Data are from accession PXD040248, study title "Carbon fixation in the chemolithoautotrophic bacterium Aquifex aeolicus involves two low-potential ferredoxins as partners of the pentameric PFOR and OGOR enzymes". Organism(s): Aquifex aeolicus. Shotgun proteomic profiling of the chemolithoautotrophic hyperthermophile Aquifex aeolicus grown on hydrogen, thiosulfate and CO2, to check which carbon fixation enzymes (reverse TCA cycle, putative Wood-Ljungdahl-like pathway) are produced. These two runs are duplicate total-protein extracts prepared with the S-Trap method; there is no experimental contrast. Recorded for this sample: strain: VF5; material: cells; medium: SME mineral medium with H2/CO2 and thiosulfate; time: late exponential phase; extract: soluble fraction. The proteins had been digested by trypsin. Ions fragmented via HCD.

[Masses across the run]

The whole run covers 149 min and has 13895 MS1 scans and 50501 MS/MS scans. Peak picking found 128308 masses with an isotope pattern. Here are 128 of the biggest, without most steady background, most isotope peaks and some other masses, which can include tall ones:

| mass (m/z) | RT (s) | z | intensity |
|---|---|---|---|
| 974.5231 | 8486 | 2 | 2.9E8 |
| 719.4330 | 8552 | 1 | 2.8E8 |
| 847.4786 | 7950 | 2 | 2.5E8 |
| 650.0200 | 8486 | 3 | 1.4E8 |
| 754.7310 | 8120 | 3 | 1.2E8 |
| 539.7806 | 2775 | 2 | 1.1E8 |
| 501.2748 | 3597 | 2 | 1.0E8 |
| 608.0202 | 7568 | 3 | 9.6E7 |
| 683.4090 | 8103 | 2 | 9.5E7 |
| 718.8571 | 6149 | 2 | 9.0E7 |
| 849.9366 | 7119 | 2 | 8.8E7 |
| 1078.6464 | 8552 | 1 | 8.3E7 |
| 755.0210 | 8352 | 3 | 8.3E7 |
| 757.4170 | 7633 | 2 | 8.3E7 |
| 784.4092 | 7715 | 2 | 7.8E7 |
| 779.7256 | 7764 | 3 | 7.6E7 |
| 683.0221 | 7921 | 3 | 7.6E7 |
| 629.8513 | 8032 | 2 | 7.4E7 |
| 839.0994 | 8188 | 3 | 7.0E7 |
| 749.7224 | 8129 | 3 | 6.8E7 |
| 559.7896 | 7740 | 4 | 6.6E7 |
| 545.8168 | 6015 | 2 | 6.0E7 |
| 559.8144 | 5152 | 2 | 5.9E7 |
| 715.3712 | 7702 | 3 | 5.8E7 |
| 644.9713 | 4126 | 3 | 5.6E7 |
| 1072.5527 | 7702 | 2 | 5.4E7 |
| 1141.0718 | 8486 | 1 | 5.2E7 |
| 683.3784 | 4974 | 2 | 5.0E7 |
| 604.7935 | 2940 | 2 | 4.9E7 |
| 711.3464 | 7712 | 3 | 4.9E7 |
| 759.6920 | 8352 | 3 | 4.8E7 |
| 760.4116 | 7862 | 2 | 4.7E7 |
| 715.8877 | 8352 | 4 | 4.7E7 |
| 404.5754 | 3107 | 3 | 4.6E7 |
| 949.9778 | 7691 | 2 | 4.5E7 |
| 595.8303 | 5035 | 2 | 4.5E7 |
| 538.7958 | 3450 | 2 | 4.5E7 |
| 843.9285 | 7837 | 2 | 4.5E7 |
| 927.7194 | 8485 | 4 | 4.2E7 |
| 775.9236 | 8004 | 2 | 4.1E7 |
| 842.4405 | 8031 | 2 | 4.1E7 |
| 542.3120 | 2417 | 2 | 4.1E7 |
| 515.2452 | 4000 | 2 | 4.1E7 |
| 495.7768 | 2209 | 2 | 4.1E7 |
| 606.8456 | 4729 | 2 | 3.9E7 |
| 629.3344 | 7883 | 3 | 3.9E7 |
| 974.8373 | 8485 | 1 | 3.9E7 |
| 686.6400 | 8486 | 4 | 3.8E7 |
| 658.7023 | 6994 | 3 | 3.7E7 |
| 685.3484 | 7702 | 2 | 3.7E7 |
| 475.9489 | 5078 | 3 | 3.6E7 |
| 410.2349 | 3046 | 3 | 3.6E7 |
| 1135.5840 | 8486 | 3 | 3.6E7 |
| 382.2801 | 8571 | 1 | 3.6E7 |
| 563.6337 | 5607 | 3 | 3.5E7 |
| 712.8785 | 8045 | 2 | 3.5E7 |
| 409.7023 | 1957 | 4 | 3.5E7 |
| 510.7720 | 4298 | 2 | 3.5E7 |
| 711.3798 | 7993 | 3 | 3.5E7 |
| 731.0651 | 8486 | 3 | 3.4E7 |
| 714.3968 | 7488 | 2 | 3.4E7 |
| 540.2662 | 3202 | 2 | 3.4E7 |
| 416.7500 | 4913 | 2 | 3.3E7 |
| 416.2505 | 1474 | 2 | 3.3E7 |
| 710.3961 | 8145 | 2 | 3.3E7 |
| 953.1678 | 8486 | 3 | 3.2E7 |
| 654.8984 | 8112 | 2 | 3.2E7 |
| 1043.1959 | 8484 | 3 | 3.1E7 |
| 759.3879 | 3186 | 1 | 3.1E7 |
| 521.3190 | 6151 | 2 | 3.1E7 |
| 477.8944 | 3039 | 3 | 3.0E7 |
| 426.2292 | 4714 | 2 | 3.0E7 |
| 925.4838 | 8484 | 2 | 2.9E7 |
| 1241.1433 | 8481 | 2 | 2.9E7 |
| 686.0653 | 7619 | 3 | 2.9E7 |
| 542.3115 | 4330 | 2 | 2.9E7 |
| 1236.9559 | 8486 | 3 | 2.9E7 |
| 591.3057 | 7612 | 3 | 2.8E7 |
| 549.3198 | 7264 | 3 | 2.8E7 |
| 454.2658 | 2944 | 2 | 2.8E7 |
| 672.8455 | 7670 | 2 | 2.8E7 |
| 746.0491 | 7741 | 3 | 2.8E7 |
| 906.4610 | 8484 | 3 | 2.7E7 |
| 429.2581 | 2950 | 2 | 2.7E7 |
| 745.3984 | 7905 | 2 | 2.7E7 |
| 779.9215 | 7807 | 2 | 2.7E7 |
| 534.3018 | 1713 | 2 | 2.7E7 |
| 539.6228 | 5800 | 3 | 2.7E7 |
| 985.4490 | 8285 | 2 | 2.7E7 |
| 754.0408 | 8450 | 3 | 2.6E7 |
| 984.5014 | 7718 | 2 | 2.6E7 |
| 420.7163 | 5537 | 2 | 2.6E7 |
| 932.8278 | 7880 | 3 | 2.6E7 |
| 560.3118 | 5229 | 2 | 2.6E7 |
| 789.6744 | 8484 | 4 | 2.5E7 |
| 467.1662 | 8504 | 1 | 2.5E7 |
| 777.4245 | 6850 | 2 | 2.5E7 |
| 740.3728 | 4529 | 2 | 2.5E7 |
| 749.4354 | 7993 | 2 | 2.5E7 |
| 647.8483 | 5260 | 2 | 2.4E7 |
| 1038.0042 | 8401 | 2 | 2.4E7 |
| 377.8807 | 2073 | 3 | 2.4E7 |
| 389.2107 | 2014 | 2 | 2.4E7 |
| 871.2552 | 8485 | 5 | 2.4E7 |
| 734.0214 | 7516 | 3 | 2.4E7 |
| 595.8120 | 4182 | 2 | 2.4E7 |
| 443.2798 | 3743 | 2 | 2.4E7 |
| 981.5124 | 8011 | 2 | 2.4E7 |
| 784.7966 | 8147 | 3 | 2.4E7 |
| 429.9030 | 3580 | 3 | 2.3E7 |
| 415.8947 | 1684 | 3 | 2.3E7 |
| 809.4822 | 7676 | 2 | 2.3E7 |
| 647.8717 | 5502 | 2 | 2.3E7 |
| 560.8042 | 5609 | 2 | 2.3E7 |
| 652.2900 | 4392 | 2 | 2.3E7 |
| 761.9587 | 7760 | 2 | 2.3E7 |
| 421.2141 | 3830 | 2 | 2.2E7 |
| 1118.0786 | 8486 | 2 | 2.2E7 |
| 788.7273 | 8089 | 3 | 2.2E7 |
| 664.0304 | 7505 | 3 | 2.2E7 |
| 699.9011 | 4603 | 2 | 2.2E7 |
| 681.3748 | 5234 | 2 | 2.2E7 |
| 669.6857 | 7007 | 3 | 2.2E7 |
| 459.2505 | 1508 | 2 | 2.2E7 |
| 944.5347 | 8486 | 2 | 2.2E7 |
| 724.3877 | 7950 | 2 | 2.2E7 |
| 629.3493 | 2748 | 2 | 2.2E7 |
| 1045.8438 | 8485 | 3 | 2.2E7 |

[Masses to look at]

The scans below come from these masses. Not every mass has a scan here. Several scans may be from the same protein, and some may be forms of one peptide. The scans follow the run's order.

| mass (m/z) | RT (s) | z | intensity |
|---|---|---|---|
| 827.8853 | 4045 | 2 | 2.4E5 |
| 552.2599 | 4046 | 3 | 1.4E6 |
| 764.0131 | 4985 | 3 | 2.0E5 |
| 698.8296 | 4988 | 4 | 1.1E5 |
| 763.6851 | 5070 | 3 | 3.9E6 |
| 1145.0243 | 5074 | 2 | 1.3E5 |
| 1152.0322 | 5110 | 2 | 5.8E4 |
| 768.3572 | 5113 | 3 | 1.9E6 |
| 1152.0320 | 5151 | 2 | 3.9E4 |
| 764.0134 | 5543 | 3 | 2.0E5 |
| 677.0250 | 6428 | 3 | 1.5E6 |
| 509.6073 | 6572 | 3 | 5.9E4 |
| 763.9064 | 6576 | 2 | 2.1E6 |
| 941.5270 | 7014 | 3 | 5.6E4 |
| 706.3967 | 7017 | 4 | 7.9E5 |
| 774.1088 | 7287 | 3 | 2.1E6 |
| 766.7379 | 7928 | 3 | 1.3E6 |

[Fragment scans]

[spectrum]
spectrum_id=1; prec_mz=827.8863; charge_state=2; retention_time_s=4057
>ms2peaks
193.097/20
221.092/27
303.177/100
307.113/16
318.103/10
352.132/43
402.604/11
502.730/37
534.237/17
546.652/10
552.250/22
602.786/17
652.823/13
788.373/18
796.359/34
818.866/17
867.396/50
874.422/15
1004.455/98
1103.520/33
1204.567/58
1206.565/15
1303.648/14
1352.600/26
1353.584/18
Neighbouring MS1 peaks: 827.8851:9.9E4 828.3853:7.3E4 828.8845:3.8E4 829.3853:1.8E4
Peaks accounted for:
  303.177 y(2)
  1004.455 y(8)
  1204.567 y(10)
  867.396 y(7)
  352.132 b(3)
  502.730 y(8)++
  796.359 y(6)
  1103.520 y(9)
  221.092 b(2)
  1352.600 b(12)
  552.250 b(5)
  193.097 a(2)
  788.373 b(7)
  534.237 b(5)-H2O
  602.786 y(10)++
  1303.648 y(11)
Putative IDs:
1. GYMVTVHAYTNDQR (confidence 99%)

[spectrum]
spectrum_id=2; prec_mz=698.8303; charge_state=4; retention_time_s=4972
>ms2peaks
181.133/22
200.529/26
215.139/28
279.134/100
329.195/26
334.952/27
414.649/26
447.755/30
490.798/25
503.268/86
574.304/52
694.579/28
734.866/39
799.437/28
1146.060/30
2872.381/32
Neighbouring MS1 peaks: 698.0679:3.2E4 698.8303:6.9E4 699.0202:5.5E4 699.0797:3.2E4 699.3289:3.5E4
Peaks accounted for:
  503.268 b(4)
  574.304 y(5)
  734.866 b(13)++
Putative IDs:
1. YNPKEHNIISNASC(+57.02)TTNC(+57.02)LAPC(+57.02)VK selected as M+1 (confidence 60%)

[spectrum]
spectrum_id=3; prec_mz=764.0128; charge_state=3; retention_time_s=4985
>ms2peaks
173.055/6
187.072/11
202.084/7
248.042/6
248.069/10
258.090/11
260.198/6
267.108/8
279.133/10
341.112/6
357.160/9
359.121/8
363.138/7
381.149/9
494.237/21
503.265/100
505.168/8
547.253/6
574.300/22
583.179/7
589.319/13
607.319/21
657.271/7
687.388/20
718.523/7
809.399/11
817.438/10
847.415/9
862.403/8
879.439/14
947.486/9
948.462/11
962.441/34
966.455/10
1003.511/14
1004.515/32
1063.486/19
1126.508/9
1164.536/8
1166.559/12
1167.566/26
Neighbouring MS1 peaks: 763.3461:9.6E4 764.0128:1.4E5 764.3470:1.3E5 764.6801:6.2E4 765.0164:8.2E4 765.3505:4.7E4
Peaks accounted for:
  503.265 y(4)
  962.441 y(8)
  574.300 y(5)
  494.237 b(4)
  607.319 b(5)
  687.388 y(6)
  1063.486 y(9)
  879.439 b(8)
  589.319 b(5)-H2O
  258.090 int. PC(+57.02)
  948.462 b(9)-H2O
  248.069 int. SC(+57.02)
  966.455 b(9)
  357.160 int. PC(+57.02)V
  381.149 b(3)
  847.415 y(7)
  1126.508 b(10)
  1164.536 y(10)
  862.403 b(8)-NH3
  267.108 b(2)
  363.138 b(3)-H2O
Putative IDs:
1. EHNIISNASC(+57.02)TTN(+0.98)C(+57.02)LAPC(+57.02)VK (confidence 99%)

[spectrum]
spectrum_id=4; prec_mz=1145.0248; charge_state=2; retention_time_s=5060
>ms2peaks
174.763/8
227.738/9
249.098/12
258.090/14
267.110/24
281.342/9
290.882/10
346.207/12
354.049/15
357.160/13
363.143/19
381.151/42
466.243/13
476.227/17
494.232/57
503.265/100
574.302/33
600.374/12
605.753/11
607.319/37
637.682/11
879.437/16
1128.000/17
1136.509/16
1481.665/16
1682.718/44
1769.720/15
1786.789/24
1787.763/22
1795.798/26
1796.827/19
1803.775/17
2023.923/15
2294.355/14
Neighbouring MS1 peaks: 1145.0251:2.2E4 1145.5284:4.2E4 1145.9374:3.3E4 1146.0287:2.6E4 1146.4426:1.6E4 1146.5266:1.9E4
Against scan 3, this peptide measures about 0.98 Da lighter. Shared peaks include that scan's b(2), b(3), b(4), b(5), b(8), y(4) and y(5).
Peaks accounted for:
  503.265 y(4)
  494.232 b(4)
  1682.718 y(15)
  381.151 b(3)
  607.319 b(5)
  574.302 y(5)
  1795.798 y(16)
  1786.789 b(16)
  267.110 b(2)
  363.143 b(3)-H2O
  476.227 b(4)-H2O
  879.437 b(8)
  1136.509 precursor-NH3++
  1481.665 y(13)
  258.090 int. PC(+57.02)
  466.243 a(4)
  357.160 int. PC(+57.02)V
  249.098 b(2)-H2O
  605.753 b(11)-NH3++
Putative IDs:
1. EHNIISNASC(+57.02)TTNC(+57.02)LAPC(+57.02)VK (confidence 90%)

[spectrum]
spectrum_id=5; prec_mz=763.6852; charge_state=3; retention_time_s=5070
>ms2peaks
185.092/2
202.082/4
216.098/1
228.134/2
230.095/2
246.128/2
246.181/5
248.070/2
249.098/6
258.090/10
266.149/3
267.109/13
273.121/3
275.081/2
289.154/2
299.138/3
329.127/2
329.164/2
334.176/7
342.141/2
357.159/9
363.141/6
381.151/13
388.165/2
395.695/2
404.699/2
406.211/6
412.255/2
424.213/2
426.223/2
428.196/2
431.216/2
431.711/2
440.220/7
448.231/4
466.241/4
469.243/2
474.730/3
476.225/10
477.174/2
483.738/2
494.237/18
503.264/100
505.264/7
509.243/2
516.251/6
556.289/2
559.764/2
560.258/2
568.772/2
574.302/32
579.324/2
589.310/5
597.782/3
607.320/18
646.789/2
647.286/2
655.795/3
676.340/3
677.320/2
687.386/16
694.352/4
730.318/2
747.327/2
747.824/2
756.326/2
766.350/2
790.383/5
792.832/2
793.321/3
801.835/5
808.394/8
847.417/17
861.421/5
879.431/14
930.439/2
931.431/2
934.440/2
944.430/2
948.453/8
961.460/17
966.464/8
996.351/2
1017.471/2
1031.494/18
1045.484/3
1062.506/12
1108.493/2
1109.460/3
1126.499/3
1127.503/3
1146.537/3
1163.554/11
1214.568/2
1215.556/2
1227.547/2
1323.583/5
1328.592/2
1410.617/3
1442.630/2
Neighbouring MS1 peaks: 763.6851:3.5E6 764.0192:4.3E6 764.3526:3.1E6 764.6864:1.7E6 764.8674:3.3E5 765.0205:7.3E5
The same neutral mass as scan 4, in a different charge state and at about the same time. The peaks in common include that scan's b(2), b(3), b(4), b(5), b(8), y(4) and y(5).
Peaks accounted for:
  503.264 y(4)
  574.302 y(5)
  607.320 b(5)
  494.237 b(4)
  961.460 y(8)
  847.417 y(7)
  687.386 y(6)
  879.431 b(8)
  381.151 b(3)
  267.109 b(2)
  1062.506 y(9)
  1163.554 y(10)
  258.090 int. PC(+57.02)
  476.225 b(4)-H2O
  357.159 int. PC(+57.02)V
  808.394 b(7)
  948.453 b(9)-H2O
  966.464 b(9)
  440.220 b(8)++
  406.211 y(3)
  249.098 b(2)-H2O
  363.141 b(3)-H2O
  589.310 b(5)-H2O
  246.181 y(2)
  790.383 b(7)-H2O
  1323.583 y(11)
  861.421 b(8)-H2O
  801.835 b(14)++
  694.352 b(6)
  202.082 int. SN
  466.241 a(4)
  1127.503 b(10) isotope
  676.340 b(6)-H2O
  273.121 int. SNA
  793.321 b(14)-NH3++
  1109.460 b(10)-NH3
  1410.617 y(12)
  655.795 b(12)-H2O++
  1126.499 b(10)
  1146.537 y(10)-NH3
  474.730 b(9)-H2O++
  1045.484 y(9)-NH3
  329.127 int. APC(+57.02)
  792.832 b(14)-H2O++
  424.213 y(7)++
  275.081 int. NC(+57.02)
  248.070 int. SC(+57.02)
  1227.547 b(11)
  230.095 int. PC(+57.02)-CO
  1108.493 b(10)-H2O
  483.738 b(9)++
  431.216 b(8)-H2O++
  944.430 y(8)-NH3
  404.699 b(7)++
  677.320 b(6)-NH3
  1442.630 b(13)
  388.165 int. NC(+57.02)L
  428.196 int. APC(+57.02)V
  477.174 int. C(+57.02)TTN
  579.324 a(5)
  228.134 int. NI
  395.695 b(7)-H2O++
  1328.592 b(12)
  216.098 int. TN
Putative IDs:
1. EHNIISNASC(+57.02)TTNC(+57.02)LAPC(+57.02)VK (confidence 99%)

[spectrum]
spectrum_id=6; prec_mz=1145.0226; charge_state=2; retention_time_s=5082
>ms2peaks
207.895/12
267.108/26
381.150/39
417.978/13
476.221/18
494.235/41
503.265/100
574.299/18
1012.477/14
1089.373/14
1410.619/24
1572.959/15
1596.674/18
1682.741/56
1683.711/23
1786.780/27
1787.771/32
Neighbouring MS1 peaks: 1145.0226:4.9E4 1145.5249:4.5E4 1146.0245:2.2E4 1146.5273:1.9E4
The same neutral mass as scan 5, at another charge and at about the same time. Shared peaks include that scan's b(2), b(3), b(4), y(4), y(5) and y(12).
Peaks accounted for:
  503.265 y(4)
  1682.741 y(15)
  494.235 b(4)
  381.150 b(3)
  1787.771 b(16) isotope
  1786.780 b(16)
  267.108 b(2)
  1410.619 y(12)
  476.221 b(4)-H2O
  574.299 y(5)
Putative IDs:
1. EHNIISNASC(+57.02)TTNC(+57.02)LAPC(+57.02)VK (confidence 90%)

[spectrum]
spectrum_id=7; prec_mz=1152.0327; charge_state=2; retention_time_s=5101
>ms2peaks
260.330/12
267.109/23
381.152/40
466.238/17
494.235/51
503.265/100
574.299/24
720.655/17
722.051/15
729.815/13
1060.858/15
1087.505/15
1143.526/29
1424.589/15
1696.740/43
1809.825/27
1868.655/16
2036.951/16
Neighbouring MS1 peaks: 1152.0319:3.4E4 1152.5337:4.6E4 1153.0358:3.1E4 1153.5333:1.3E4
Peaks accounted for:
  503.265 y(4)
  494.235 b(4)
  1696.740 y(15)
  381.152 b(3)
  1143.526 precursor-NH3++
  1809.825 y(16)
  574.299 y(5)
  267.109 b(2)
  466.238 a(4)
  2036.951 y(18)
  1087.505 y(19)++
Putative IDs:
1. EHNIISNASC(+71.04)TTNC(+57.02)LAPC(+57.02)VK (confidence 35%)

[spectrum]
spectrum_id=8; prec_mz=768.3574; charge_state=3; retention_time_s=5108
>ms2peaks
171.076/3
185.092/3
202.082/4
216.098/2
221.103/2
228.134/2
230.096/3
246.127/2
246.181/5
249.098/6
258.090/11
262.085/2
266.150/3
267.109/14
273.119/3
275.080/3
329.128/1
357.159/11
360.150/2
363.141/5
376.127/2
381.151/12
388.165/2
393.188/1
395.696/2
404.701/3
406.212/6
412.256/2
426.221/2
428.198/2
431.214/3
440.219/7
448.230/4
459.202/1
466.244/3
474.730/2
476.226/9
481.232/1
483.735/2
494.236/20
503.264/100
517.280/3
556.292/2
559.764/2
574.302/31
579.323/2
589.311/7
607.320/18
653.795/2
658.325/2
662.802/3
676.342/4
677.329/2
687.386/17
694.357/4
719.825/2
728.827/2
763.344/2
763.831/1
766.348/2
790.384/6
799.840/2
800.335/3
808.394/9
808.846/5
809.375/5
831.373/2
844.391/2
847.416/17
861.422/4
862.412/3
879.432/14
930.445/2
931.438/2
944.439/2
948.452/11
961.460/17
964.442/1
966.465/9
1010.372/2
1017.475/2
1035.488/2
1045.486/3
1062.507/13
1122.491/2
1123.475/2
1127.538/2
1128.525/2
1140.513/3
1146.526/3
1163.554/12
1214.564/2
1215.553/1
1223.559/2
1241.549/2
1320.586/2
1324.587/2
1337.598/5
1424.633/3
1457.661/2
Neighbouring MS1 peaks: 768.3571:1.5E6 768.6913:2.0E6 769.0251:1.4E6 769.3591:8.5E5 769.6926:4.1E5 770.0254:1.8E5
Against scan 4, the neutral mass is about 14.02 Da heavier. The peaks in common include that scan's b(2), b(3), b(4), b(5), b(8), y(4) and y(5).
Peaks accounted for:
  503.264 y(4)
  574.302 y(5)
  494.236 b(4)
  607.320 b(5)
  961.460 y(8)
  687.386 y(6)
  847.416 y(7)
  879.432 b(8)
  267.109 b(2)
  1062.507 y(9)
  381.151 b(3)
  1163.554 y(10)
  948.452 b(9)-H2O
  357.159 int. PC(+57.02)V
  258.090 int. PC(+57.02)
  808.394 b(7)
  966.465 b(9)
  476.226 b(4)-H2O
  440.219 b(8)++
  589.311 b(5)-H2O
  790.384 b(7)-H2O
  406.212 y(3)
  249.098 b(2)-H2O
  246.181 y(2)
  363.141 b(3)-H2O
  808.846 b(14)++
  1337.598 y(11)
  694.357 b(6)
  861.422 b(8)-H2O
  676.342 b(6)-H2O
  202.082 int. SN
  273.119 int. SNA
  431.214 b(8)-H2O++
  1045.486 y(9)-NH3
  800.335 b(14)-NH3++
  862.412 b(8)-NH3
  466.244 a(4)
  1140.513 b(10)
  1424.633 y(12)
  1146.526 y(10)-NH3
  275.080 int. NC(+57.02)
  404.701 b(7)++
  230.096 int. PC(+57.02)-CO
  662.802 b(12)-H2O++
  1122.491 b(10)-H2O
  1123.475 b(10)-NH3
  483.735 b(9)++
  388.165 int. NC(+57.02)L
  944.439 y(8)-NH3
  228.134 int. NI
  579.323 a(5)
  1320.586 y(11)-NH3
  428.198 int. APC(+57.02)V
  677.329 b(6)-NH3
  474.730 b(9)-H2O++
  376.127 int. TNC(+57.02)
  395.696 b(7)-H2O++
  262.085 int. SC(+71.04)
  719.825 b(13)-H2O++
  360.150 int. SNAS
  1241.549 b(11)
  1324.587 b(12)-H2O
  728.827 b(13)++
  799.840 b(14)-H2O++
  216.098 int. TN
  481.232 y(8)++
  329.128 int. APC(+57.02)
  459.202 int. NC(+57.02)LA
Putative IDs:
1. EHNIISNASC(+71.04)TTNC(+57.02)LAPC(+57.02)VK (confidence 90%)

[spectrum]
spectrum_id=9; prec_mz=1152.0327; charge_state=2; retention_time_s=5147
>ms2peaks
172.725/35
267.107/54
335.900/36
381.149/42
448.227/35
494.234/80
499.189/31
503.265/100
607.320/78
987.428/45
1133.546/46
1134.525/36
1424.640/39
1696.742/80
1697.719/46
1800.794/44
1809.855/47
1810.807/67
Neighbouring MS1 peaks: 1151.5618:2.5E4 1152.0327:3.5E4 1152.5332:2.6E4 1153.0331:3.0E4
The same neutral mass and time as scan 8, whose b(2), b(3), b(4), b(5), y(4) and y(12) are here too. So this is probably the same peptide, though this scan can't settle it alone.
Peaks accounted for: no assignments
Putative IDs: no confident match

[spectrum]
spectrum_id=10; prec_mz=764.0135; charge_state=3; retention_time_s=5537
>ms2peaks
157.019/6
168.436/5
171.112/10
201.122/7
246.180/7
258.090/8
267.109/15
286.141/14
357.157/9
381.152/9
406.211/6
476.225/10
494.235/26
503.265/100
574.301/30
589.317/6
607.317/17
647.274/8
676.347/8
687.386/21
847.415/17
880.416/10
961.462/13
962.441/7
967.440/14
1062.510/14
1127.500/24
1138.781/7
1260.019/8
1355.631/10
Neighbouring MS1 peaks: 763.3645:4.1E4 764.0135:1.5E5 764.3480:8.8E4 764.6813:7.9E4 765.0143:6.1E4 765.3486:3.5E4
Same precursor as scan 3, but 9 min later. A modification may sit on another residue here, which would move the fragments between the two sites. The peaks in common include scan 3's b(2), b(3), b(4), b(5), y(4), y(5), y(6) and y(7).
Peaks accounted for:
  503.265 y(4)
  574.301 y(5)
  494.235 b(4)
  687.386 y(6)
  847.415 y(7)
  607.317 b(5)
  267.109 b(2)
  1062.510 y(9)
  967.440 b(9)
  961.462 y(8)
  880.416 b(8)
  476.225 b(4)-H2O
  357.157 int. PC(+57.02)V
  381.152 b(3)
  676.347 b(6)-H2O
  258.090 int. PC(+57.02)
  246.180 y(2)
  201.122 int. IS
  406.211 y(3)
Putative IDs:
1. EHNIISN(+0.98)ASC(+57.02)TTNC(+57.02)LAPC(+57.02)VK (confidence 95%)

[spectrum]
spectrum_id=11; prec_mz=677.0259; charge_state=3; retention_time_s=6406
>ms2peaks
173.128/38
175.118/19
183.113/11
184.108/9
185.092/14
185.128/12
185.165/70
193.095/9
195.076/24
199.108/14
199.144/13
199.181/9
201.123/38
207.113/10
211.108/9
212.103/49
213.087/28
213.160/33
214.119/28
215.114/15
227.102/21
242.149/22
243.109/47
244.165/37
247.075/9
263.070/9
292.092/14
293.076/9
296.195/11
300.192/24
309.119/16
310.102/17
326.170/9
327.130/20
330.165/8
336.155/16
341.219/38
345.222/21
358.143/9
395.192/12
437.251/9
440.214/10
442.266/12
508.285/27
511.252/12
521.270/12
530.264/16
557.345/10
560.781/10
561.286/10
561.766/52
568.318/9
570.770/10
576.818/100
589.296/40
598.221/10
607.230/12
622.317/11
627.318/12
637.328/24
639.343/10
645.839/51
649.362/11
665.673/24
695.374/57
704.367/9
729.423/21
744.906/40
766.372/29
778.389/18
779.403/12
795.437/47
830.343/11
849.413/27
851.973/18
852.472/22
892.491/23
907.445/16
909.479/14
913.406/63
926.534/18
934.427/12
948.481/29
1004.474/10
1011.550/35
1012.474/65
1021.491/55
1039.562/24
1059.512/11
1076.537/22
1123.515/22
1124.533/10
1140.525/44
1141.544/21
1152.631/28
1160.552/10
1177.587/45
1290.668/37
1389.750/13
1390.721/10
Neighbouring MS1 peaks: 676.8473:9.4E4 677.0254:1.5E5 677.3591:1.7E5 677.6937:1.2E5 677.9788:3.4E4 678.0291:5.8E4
Peaks accounted for:
  695.374 y(12)++
  1021.491 y(8)
  645.839 y(11)++
  212.103 b(2)
  795.437 y(14)++
  1177.587 y(10)
  589.296 y(10)++
  744.906 y(13)++
  1290.668 y(11)
  244.165 y(2)
  637.328 y(11)-NH3++
  195.076 b(2)-NH3
  300.192 int. TVV
  852.472 b(8)
  327.130 b(3)
  851.973 y(15)++
  310.102 b(3)-NH3
  309.119 b(3)-H2O
  907.445 y(7)
  909.479 y(16)++
  1389.750 y(12)
  511.252 y(8)++
  521.270 y(4)
  649.362 y(5)
  622.317 b(6)-H2O
  1004.474 y(8)-NH3
  1160.552 y(10)-NH3
  561.286 y(9)++ isotope
  440.214 b(4)
  560.781 y(9)++
  326.170 int. PDI
  184.108 a(2)
  568.318 y(15)+++
  330.165 int. DIT
Putative IDs:
1. NPDITVVLGVNEEKYNPK (confidence 99%)
Looks chimeric with: VLQVM(+15.99)EEYGLR (2+), giving y(1) 175.118, b(2) 213.160, b(3) 341.219, y(3) 345.222, y(4) 508.285, y(6) 766.372, y(7) 913.406, y(8) 1012.474

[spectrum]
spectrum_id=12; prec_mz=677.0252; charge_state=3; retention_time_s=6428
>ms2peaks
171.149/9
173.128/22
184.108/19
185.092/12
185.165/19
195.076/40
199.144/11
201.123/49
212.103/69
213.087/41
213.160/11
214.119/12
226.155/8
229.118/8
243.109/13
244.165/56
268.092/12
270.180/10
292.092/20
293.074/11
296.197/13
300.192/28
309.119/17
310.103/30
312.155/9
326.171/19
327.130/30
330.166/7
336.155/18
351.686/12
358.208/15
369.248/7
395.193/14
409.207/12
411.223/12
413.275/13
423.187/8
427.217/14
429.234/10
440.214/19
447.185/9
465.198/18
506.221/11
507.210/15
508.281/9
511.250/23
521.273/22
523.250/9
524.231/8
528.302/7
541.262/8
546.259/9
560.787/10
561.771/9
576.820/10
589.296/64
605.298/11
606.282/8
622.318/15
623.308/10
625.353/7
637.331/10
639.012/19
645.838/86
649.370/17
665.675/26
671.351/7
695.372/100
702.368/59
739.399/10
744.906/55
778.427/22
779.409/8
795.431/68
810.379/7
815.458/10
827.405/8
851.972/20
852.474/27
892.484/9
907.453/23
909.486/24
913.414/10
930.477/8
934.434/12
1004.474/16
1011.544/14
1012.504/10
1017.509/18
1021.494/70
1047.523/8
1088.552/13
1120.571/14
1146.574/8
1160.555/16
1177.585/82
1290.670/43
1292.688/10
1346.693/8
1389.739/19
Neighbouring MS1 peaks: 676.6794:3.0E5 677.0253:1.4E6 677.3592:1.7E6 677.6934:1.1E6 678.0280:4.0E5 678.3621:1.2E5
The same precursor as scan 11 and at about the same time. Shared peaks include that scan's y(10)++, y(11), y(11)++, y(12), y(12)++, y(13)++, y(14)++ and y(15)++.
Peaks accounted for:
  695.372 y(12)++
  645.838 y(11)++
  1177.585 y(10)
  1021.494 y(8)
  212.103 b(2)
  795.431 y(14)++
  589.296 y(10)++
  244.165 y(2)
  744.906 y(13)++
  201.123 int. TV
  1290.670 y(11)
  213.087 int. PD
  195.076 b(2)-NH3
  310.103 b(3)-NH3
  327.130 b(3)
  300.192 int. TVV
  852.474 y(15)++ isotope
  511.250 y(8)++
  907.453 y(7)
  173.128 int. TV-CO
  521.273 y(4)
  851.972 y(15)++
  326.171 int. PDI
  1389.739 y(12)
  440.214 b(4)
  185.165 int. VL-CO
  184.108 a(2)
  639.012 y(17)+++
  649.370 y(5)
  309.119 b(3)-H2O
  1004.474 y(8)-NH3
  1160.555 y(10)-NH3
  358.208 y(3)
  622.318 b(6)-H2O
  1120.571 y(9)
  427.217 int. PDIT
  413.275 int. ITVV
  214.119 int. VN
  185.092 int. PD-CO
  213.160 int. VL
  199.144 int. VV
  270.180 int. VLG
  429.234 int. DITV
  623.308 b(6)-NH3
  739.399 b(7)
  560.787 y(9)++
  637.331 y(11)-NH3++
  171.149 int. VV-CO
  312.155 int. DIT-H2O
  892.484 b(9)-NH3
  523.250 b(5)-H2O
  423.187 b(4)-NH3
  524.231 b(5)-NH3
  229.118 int. DI
  226.155 y(2)-H2O
  541.262 b(5)
  330.166 int. DIT
  369.248 int. VVLG
  671.351 precursor-NH3+++
  625.353 int. PDITVV
Putative IDs:
1. NPDITVVLGVNEEKYNPK (confidence 99%)

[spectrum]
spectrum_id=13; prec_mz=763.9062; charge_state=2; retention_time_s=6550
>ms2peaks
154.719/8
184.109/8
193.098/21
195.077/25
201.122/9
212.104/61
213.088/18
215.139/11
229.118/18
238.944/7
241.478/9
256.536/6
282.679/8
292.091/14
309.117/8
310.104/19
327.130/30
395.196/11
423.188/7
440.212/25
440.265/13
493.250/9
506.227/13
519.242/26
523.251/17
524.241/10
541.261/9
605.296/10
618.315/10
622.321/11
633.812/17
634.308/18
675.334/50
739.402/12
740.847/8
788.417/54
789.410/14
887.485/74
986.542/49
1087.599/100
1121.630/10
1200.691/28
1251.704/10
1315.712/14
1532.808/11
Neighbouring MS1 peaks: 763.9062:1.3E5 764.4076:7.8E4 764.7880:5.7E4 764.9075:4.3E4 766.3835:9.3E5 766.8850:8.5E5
Relative to scan 12, the neutral mass is about 502.26 Da lighter. Shared peaks include scan 12's b(2), b(3), b(4), b(5) and b(7). Shifted by that mass: scan 12's y(8) to 519.242 (y(4) here), y(9) to 618.315 (y(5) here), y(10) to 675.334 (y(6) here), y(11) to 788.417 (y(7) here), y(12) to 887.485 (y(8) here).
Peaks accounted for:
  1087.599 y(10)
  887.485 y(8)
  212.104 b(2)
  788.417 y(7)
  675.334 y(6)
  986.542 y(9)
  327.130 b(3)
  1200.691 y(11)
  519.242 y(4)
  440.212 b(4)
  195.077 b(2)-NH3
  310.104 b(3)-NH3
  229.118 int. DI
  213.088 int. PD
  523.251 b(5)-H2O
  1315.712 y(12)
  739.402 b(7)
  215.139 int. IT
  622.321 b(6)-H2O
  618.315 y(5)
  524.241 b(5)-NH3
  201.122 int. TV
  541.261 b(5)
  184.109 a(2)
  309.117 b(3)-H2O
  423.188 b(4)-NH3
Putative IDs:
1. NPDITVVLGVNEEK (confidence 99%)

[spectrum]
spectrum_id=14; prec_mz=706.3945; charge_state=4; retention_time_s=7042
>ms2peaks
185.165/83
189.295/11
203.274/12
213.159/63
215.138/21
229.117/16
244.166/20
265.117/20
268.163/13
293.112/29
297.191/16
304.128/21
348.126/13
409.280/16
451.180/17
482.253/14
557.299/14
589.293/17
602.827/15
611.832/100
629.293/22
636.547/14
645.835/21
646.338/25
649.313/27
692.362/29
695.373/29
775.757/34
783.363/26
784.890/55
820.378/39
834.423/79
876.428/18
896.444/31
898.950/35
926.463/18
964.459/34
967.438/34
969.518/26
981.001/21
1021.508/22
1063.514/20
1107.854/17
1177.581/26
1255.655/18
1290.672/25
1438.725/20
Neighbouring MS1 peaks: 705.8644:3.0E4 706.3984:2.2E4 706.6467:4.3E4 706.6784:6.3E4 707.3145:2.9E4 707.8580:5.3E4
Against scan 11, this peptide measures about 793.49 Da heavier. Recurring here: scan 11's y(2), y(8), y(10), y(10)++, y(11), y(11)++ and y(12)++.
Peaks accounted for:
  185.165 a(2)
  213.159 b(2)
  775.757 y(21)+++
  695.373 y(12)++
  1177.581 y(10)
  1290.672 y(11)
  646.338 y(11)++ isotope
  1021.508 y(8)
  645.835 y(11)++
  244.166 y(2)
  589.293 y(10)++
  297.191 int. PAK
  409.280 b(4)-H2O
Putative IDs:
1. VIITAPAKNPDITVVLGVNEEKYNPK (confidence 90%)

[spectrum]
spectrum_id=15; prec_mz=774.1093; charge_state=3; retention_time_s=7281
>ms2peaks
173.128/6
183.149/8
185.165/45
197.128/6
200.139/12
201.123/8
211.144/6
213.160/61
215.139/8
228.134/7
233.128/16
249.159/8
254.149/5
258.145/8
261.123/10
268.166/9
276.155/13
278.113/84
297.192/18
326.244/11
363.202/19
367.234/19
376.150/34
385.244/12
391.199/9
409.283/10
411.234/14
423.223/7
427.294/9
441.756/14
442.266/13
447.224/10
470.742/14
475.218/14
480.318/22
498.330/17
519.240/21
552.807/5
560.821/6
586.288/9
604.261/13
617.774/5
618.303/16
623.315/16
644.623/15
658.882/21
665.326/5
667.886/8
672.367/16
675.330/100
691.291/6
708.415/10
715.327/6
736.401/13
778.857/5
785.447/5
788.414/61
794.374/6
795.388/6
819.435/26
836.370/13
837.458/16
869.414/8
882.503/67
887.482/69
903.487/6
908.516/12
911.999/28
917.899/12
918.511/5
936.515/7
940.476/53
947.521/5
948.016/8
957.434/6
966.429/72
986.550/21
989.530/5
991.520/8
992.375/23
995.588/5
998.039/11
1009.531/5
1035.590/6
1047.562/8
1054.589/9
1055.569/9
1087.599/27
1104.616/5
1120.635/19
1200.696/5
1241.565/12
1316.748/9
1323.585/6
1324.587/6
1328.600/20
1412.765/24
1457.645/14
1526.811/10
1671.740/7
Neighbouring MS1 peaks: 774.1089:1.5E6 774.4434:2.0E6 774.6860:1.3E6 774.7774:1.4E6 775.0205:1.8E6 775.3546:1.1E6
Compared with scan 14, this peptide measures about 502.24 Da lighter. Recurring here: scan 14's b(2). Moved by the same mass: scan 14's y(10) to 675.330 (y(6) here), y(11) to 788.414 (y(7) here).
Peaks accounted for:
  675.330 y(6)
  887.482 y(8)
  788.414 y(7)
  213.160 b(2)
  185.165 a(2)
  911.999 y(17)++
  1087.599 y(10)
  819.435 y(15)-NH3++
  1412.765 y(13)
  480.318 b(5)-H2O
  986.550 y(9)
  519.240 y(4)
  658.882 b(13)-H2O++
  1120.635 b(11)
  297.192 int. PAK
  498.330 b(5)
  623.315 int. PAKNPD
  618.303 y(5)
  411.234 int. PAKN
  276.155 y(2)
  200.139 int. AK
  326.244 b(3)
  998.039 y(19)++
  1526.811 y(14)
  409.283 b(4)-H2O
  708.415 b(14)-H2O++
  427.294 b(4)
  1054.589 y(20)++
  1316.748 b(13)-H2O
  215.139 int. IT
  667.886 b(13)++
  948.016 y(18)++ isotope
  258.145 y(2)-H2O
  201.123 int. TV
  197.128 int. IT-H2O
  903.487 y(17)-NH3++
  560.821 b(11)++
  173.128 int. TV-CO
  947.521 y(18)++
  989.530 y(19)-NH3++
Putative IDs:
1. VIITAPAKNPDITVVLGVNEEK (confidence 99%)
Looks chimeric with: GGYIPYDVESGEDPKEYFEK (3+), giving b(3) 278.113, b(4) 391.199, y(3) 423.223, y(4) 586.288, y(5) 715.327, y(7) 940.476, y(10) 1241.565, y(11) 1328.600, y(12) 1457.645, y(14) 1671.740

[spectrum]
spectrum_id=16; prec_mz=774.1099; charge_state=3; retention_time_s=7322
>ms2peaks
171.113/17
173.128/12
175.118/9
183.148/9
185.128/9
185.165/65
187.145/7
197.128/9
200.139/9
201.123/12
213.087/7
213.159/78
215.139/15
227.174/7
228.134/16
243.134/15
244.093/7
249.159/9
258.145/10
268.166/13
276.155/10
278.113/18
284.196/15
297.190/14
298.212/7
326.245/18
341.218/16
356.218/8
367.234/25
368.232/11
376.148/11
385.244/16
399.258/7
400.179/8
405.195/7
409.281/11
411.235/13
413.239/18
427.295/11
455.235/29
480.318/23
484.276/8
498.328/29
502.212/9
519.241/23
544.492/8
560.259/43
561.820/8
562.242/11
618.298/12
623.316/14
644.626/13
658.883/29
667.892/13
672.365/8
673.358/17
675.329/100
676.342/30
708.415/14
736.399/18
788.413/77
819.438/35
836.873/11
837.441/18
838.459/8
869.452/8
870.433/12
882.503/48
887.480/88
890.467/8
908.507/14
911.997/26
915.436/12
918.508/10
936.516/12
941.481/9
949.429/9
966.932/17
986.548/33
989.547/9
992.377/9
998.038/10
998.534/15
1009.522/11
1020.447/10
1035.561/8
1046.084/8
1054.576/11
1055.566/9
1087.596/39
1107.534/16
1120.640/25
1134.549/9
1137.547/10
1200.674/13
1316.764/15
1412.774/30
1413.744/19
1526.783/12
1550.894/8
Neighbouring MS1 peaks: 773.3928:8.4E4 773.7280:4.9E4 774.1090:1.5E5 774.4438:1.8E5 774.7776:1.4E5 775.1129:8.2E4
The same precursor as scan 15. The peaks in common include that scan's y(8), y(9), y(10), y(13), y(14), y(17)++, y(19)++ and y(20)++.
Peaks accounted for:
  675.329 y(6)
  887.480 y(8)
  213.159 b(2)
  788.413 y(7)
  185.165 a(2)
  1087.596 y(10)
  819.438 y(15)-NH3++
  986.548 y(9)
  1412.774 y(13)
  498.328 b(5)
  658.883 b(13)-H2O++
  911.997 y(17)++
  1120.640 b(11)
  480.318 b(5)-H2O
  519.241 y(4)
  326.245 b(3)
  171.113 int. LG
  215.139 int. IT
  998.534 y(19)++ isotope
  1316.764 b(13)-H2O
  623.316 int. PAKNPD
  708.415 b(14)-H2O++
  297.190 int. PAK
  411.235 int. PAKN
  1200.674 y(11)
  667.892 b(13)++
  173.128 int. TV-CO
  1526.783 y(14)
  201.123 int. TV
  618.298 y(5)
  1054.576 y(20)++
  427.295 b(4)
  409.281 b(4)-H2O
  276.155 y(2)
  258.145 y(2)-H2O
  998.038 y(19)++
  502.212 y(4)-NH3
  197.128 int. IT-H2O
  200.139 int. AK
  1046.084 y(20)-NH3++
  400.179 int. GVNE
  187.145 int. IT-CO
  399.258 int. IITA
  244.093 int. NE
  213.087 int. PD
  405.195 y(3)
  227.174 int. II
Putative IDs:
1. VIITAPAKNPDITVVLGVNEEK (confidence 99%)

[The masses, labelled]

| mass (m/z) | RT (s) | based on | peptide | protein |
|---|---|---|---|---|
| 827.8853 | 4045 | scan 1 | GYMVTVHAYTNDQR | gap |
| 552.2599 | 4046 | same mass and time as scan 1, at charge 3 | GYMVTVHAYTNDQR | gap |
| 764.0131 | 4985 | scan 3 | EHNIISNASC(+57.02)TTN(+0.98)C(+57.02)LAPC(+57.02)VK | gap |
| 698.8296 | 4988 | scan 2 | YNPKEHNIISNASC(+57.02)TTNC(+57.02)LAPC(+57.02)VK selected as M+1 (uncertain) | gap, if the peptide is right |
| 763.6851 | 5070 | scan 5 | EHNIISNASC(+57.02)TTNC(+57.02)LAPC(+57.02)VK | gap |
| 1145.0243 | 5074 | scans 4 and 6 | EHNIISNASC(+57.02)TTNC(+57.02)LAPC(+57.02)VK | gap |
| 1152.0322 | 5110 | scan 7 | EHNIISNASC(+71.04)TTNC(+57.02)LAPC(+57.02)VK (only a guess) | gap, if the peptide is right |
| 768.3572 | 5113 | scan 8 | EHNIISNASC(+71.04)TTNC(+57.02)LAPC(+57.02)VK | gap |
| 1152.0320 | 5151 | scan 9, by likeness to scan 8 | EHNIISNASC(+71.04)TTNC(+57.02)LAPC(+57.02)VK | gap |
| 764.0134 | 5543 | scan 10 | EHNIISN(+0.98)ASC(+57.02)TTNC(+57.02)LAPC(+57.02)VK | gap |
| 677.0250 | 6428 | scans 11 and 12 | NPDITVVLGVNEEKYNPK | gap |
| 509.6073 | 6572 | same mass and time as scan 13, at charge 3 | NPDITVVLGVNEEK | gap |
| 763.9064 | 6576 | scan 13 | NPDITVVLGVNEEK | gap |
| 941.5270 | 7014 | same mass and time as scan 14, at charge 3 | VIITAPAKNPDITVVLGVNEEKYNPK | gap |
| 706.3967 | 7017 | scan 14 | VIITAPAKNPDITVVLGVNEEKYNPK | gap |
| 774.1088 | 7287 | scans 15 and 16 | VIITAPAKNPDITVVLGVNEEK | gap |
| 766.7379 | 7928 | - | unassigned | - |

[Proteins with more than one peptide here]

- Scans 1, 3, 4, 5, 6, 8, 10, 11, 12, 13, 14, 15 and 16: 6 peptides of Glyceraldehyde-3-phosphate dehydrogenase (gap, O67161). These scans cover residues 117-162 and 173-186 of its 342 residues. Scans 2 and 7 may belong here too.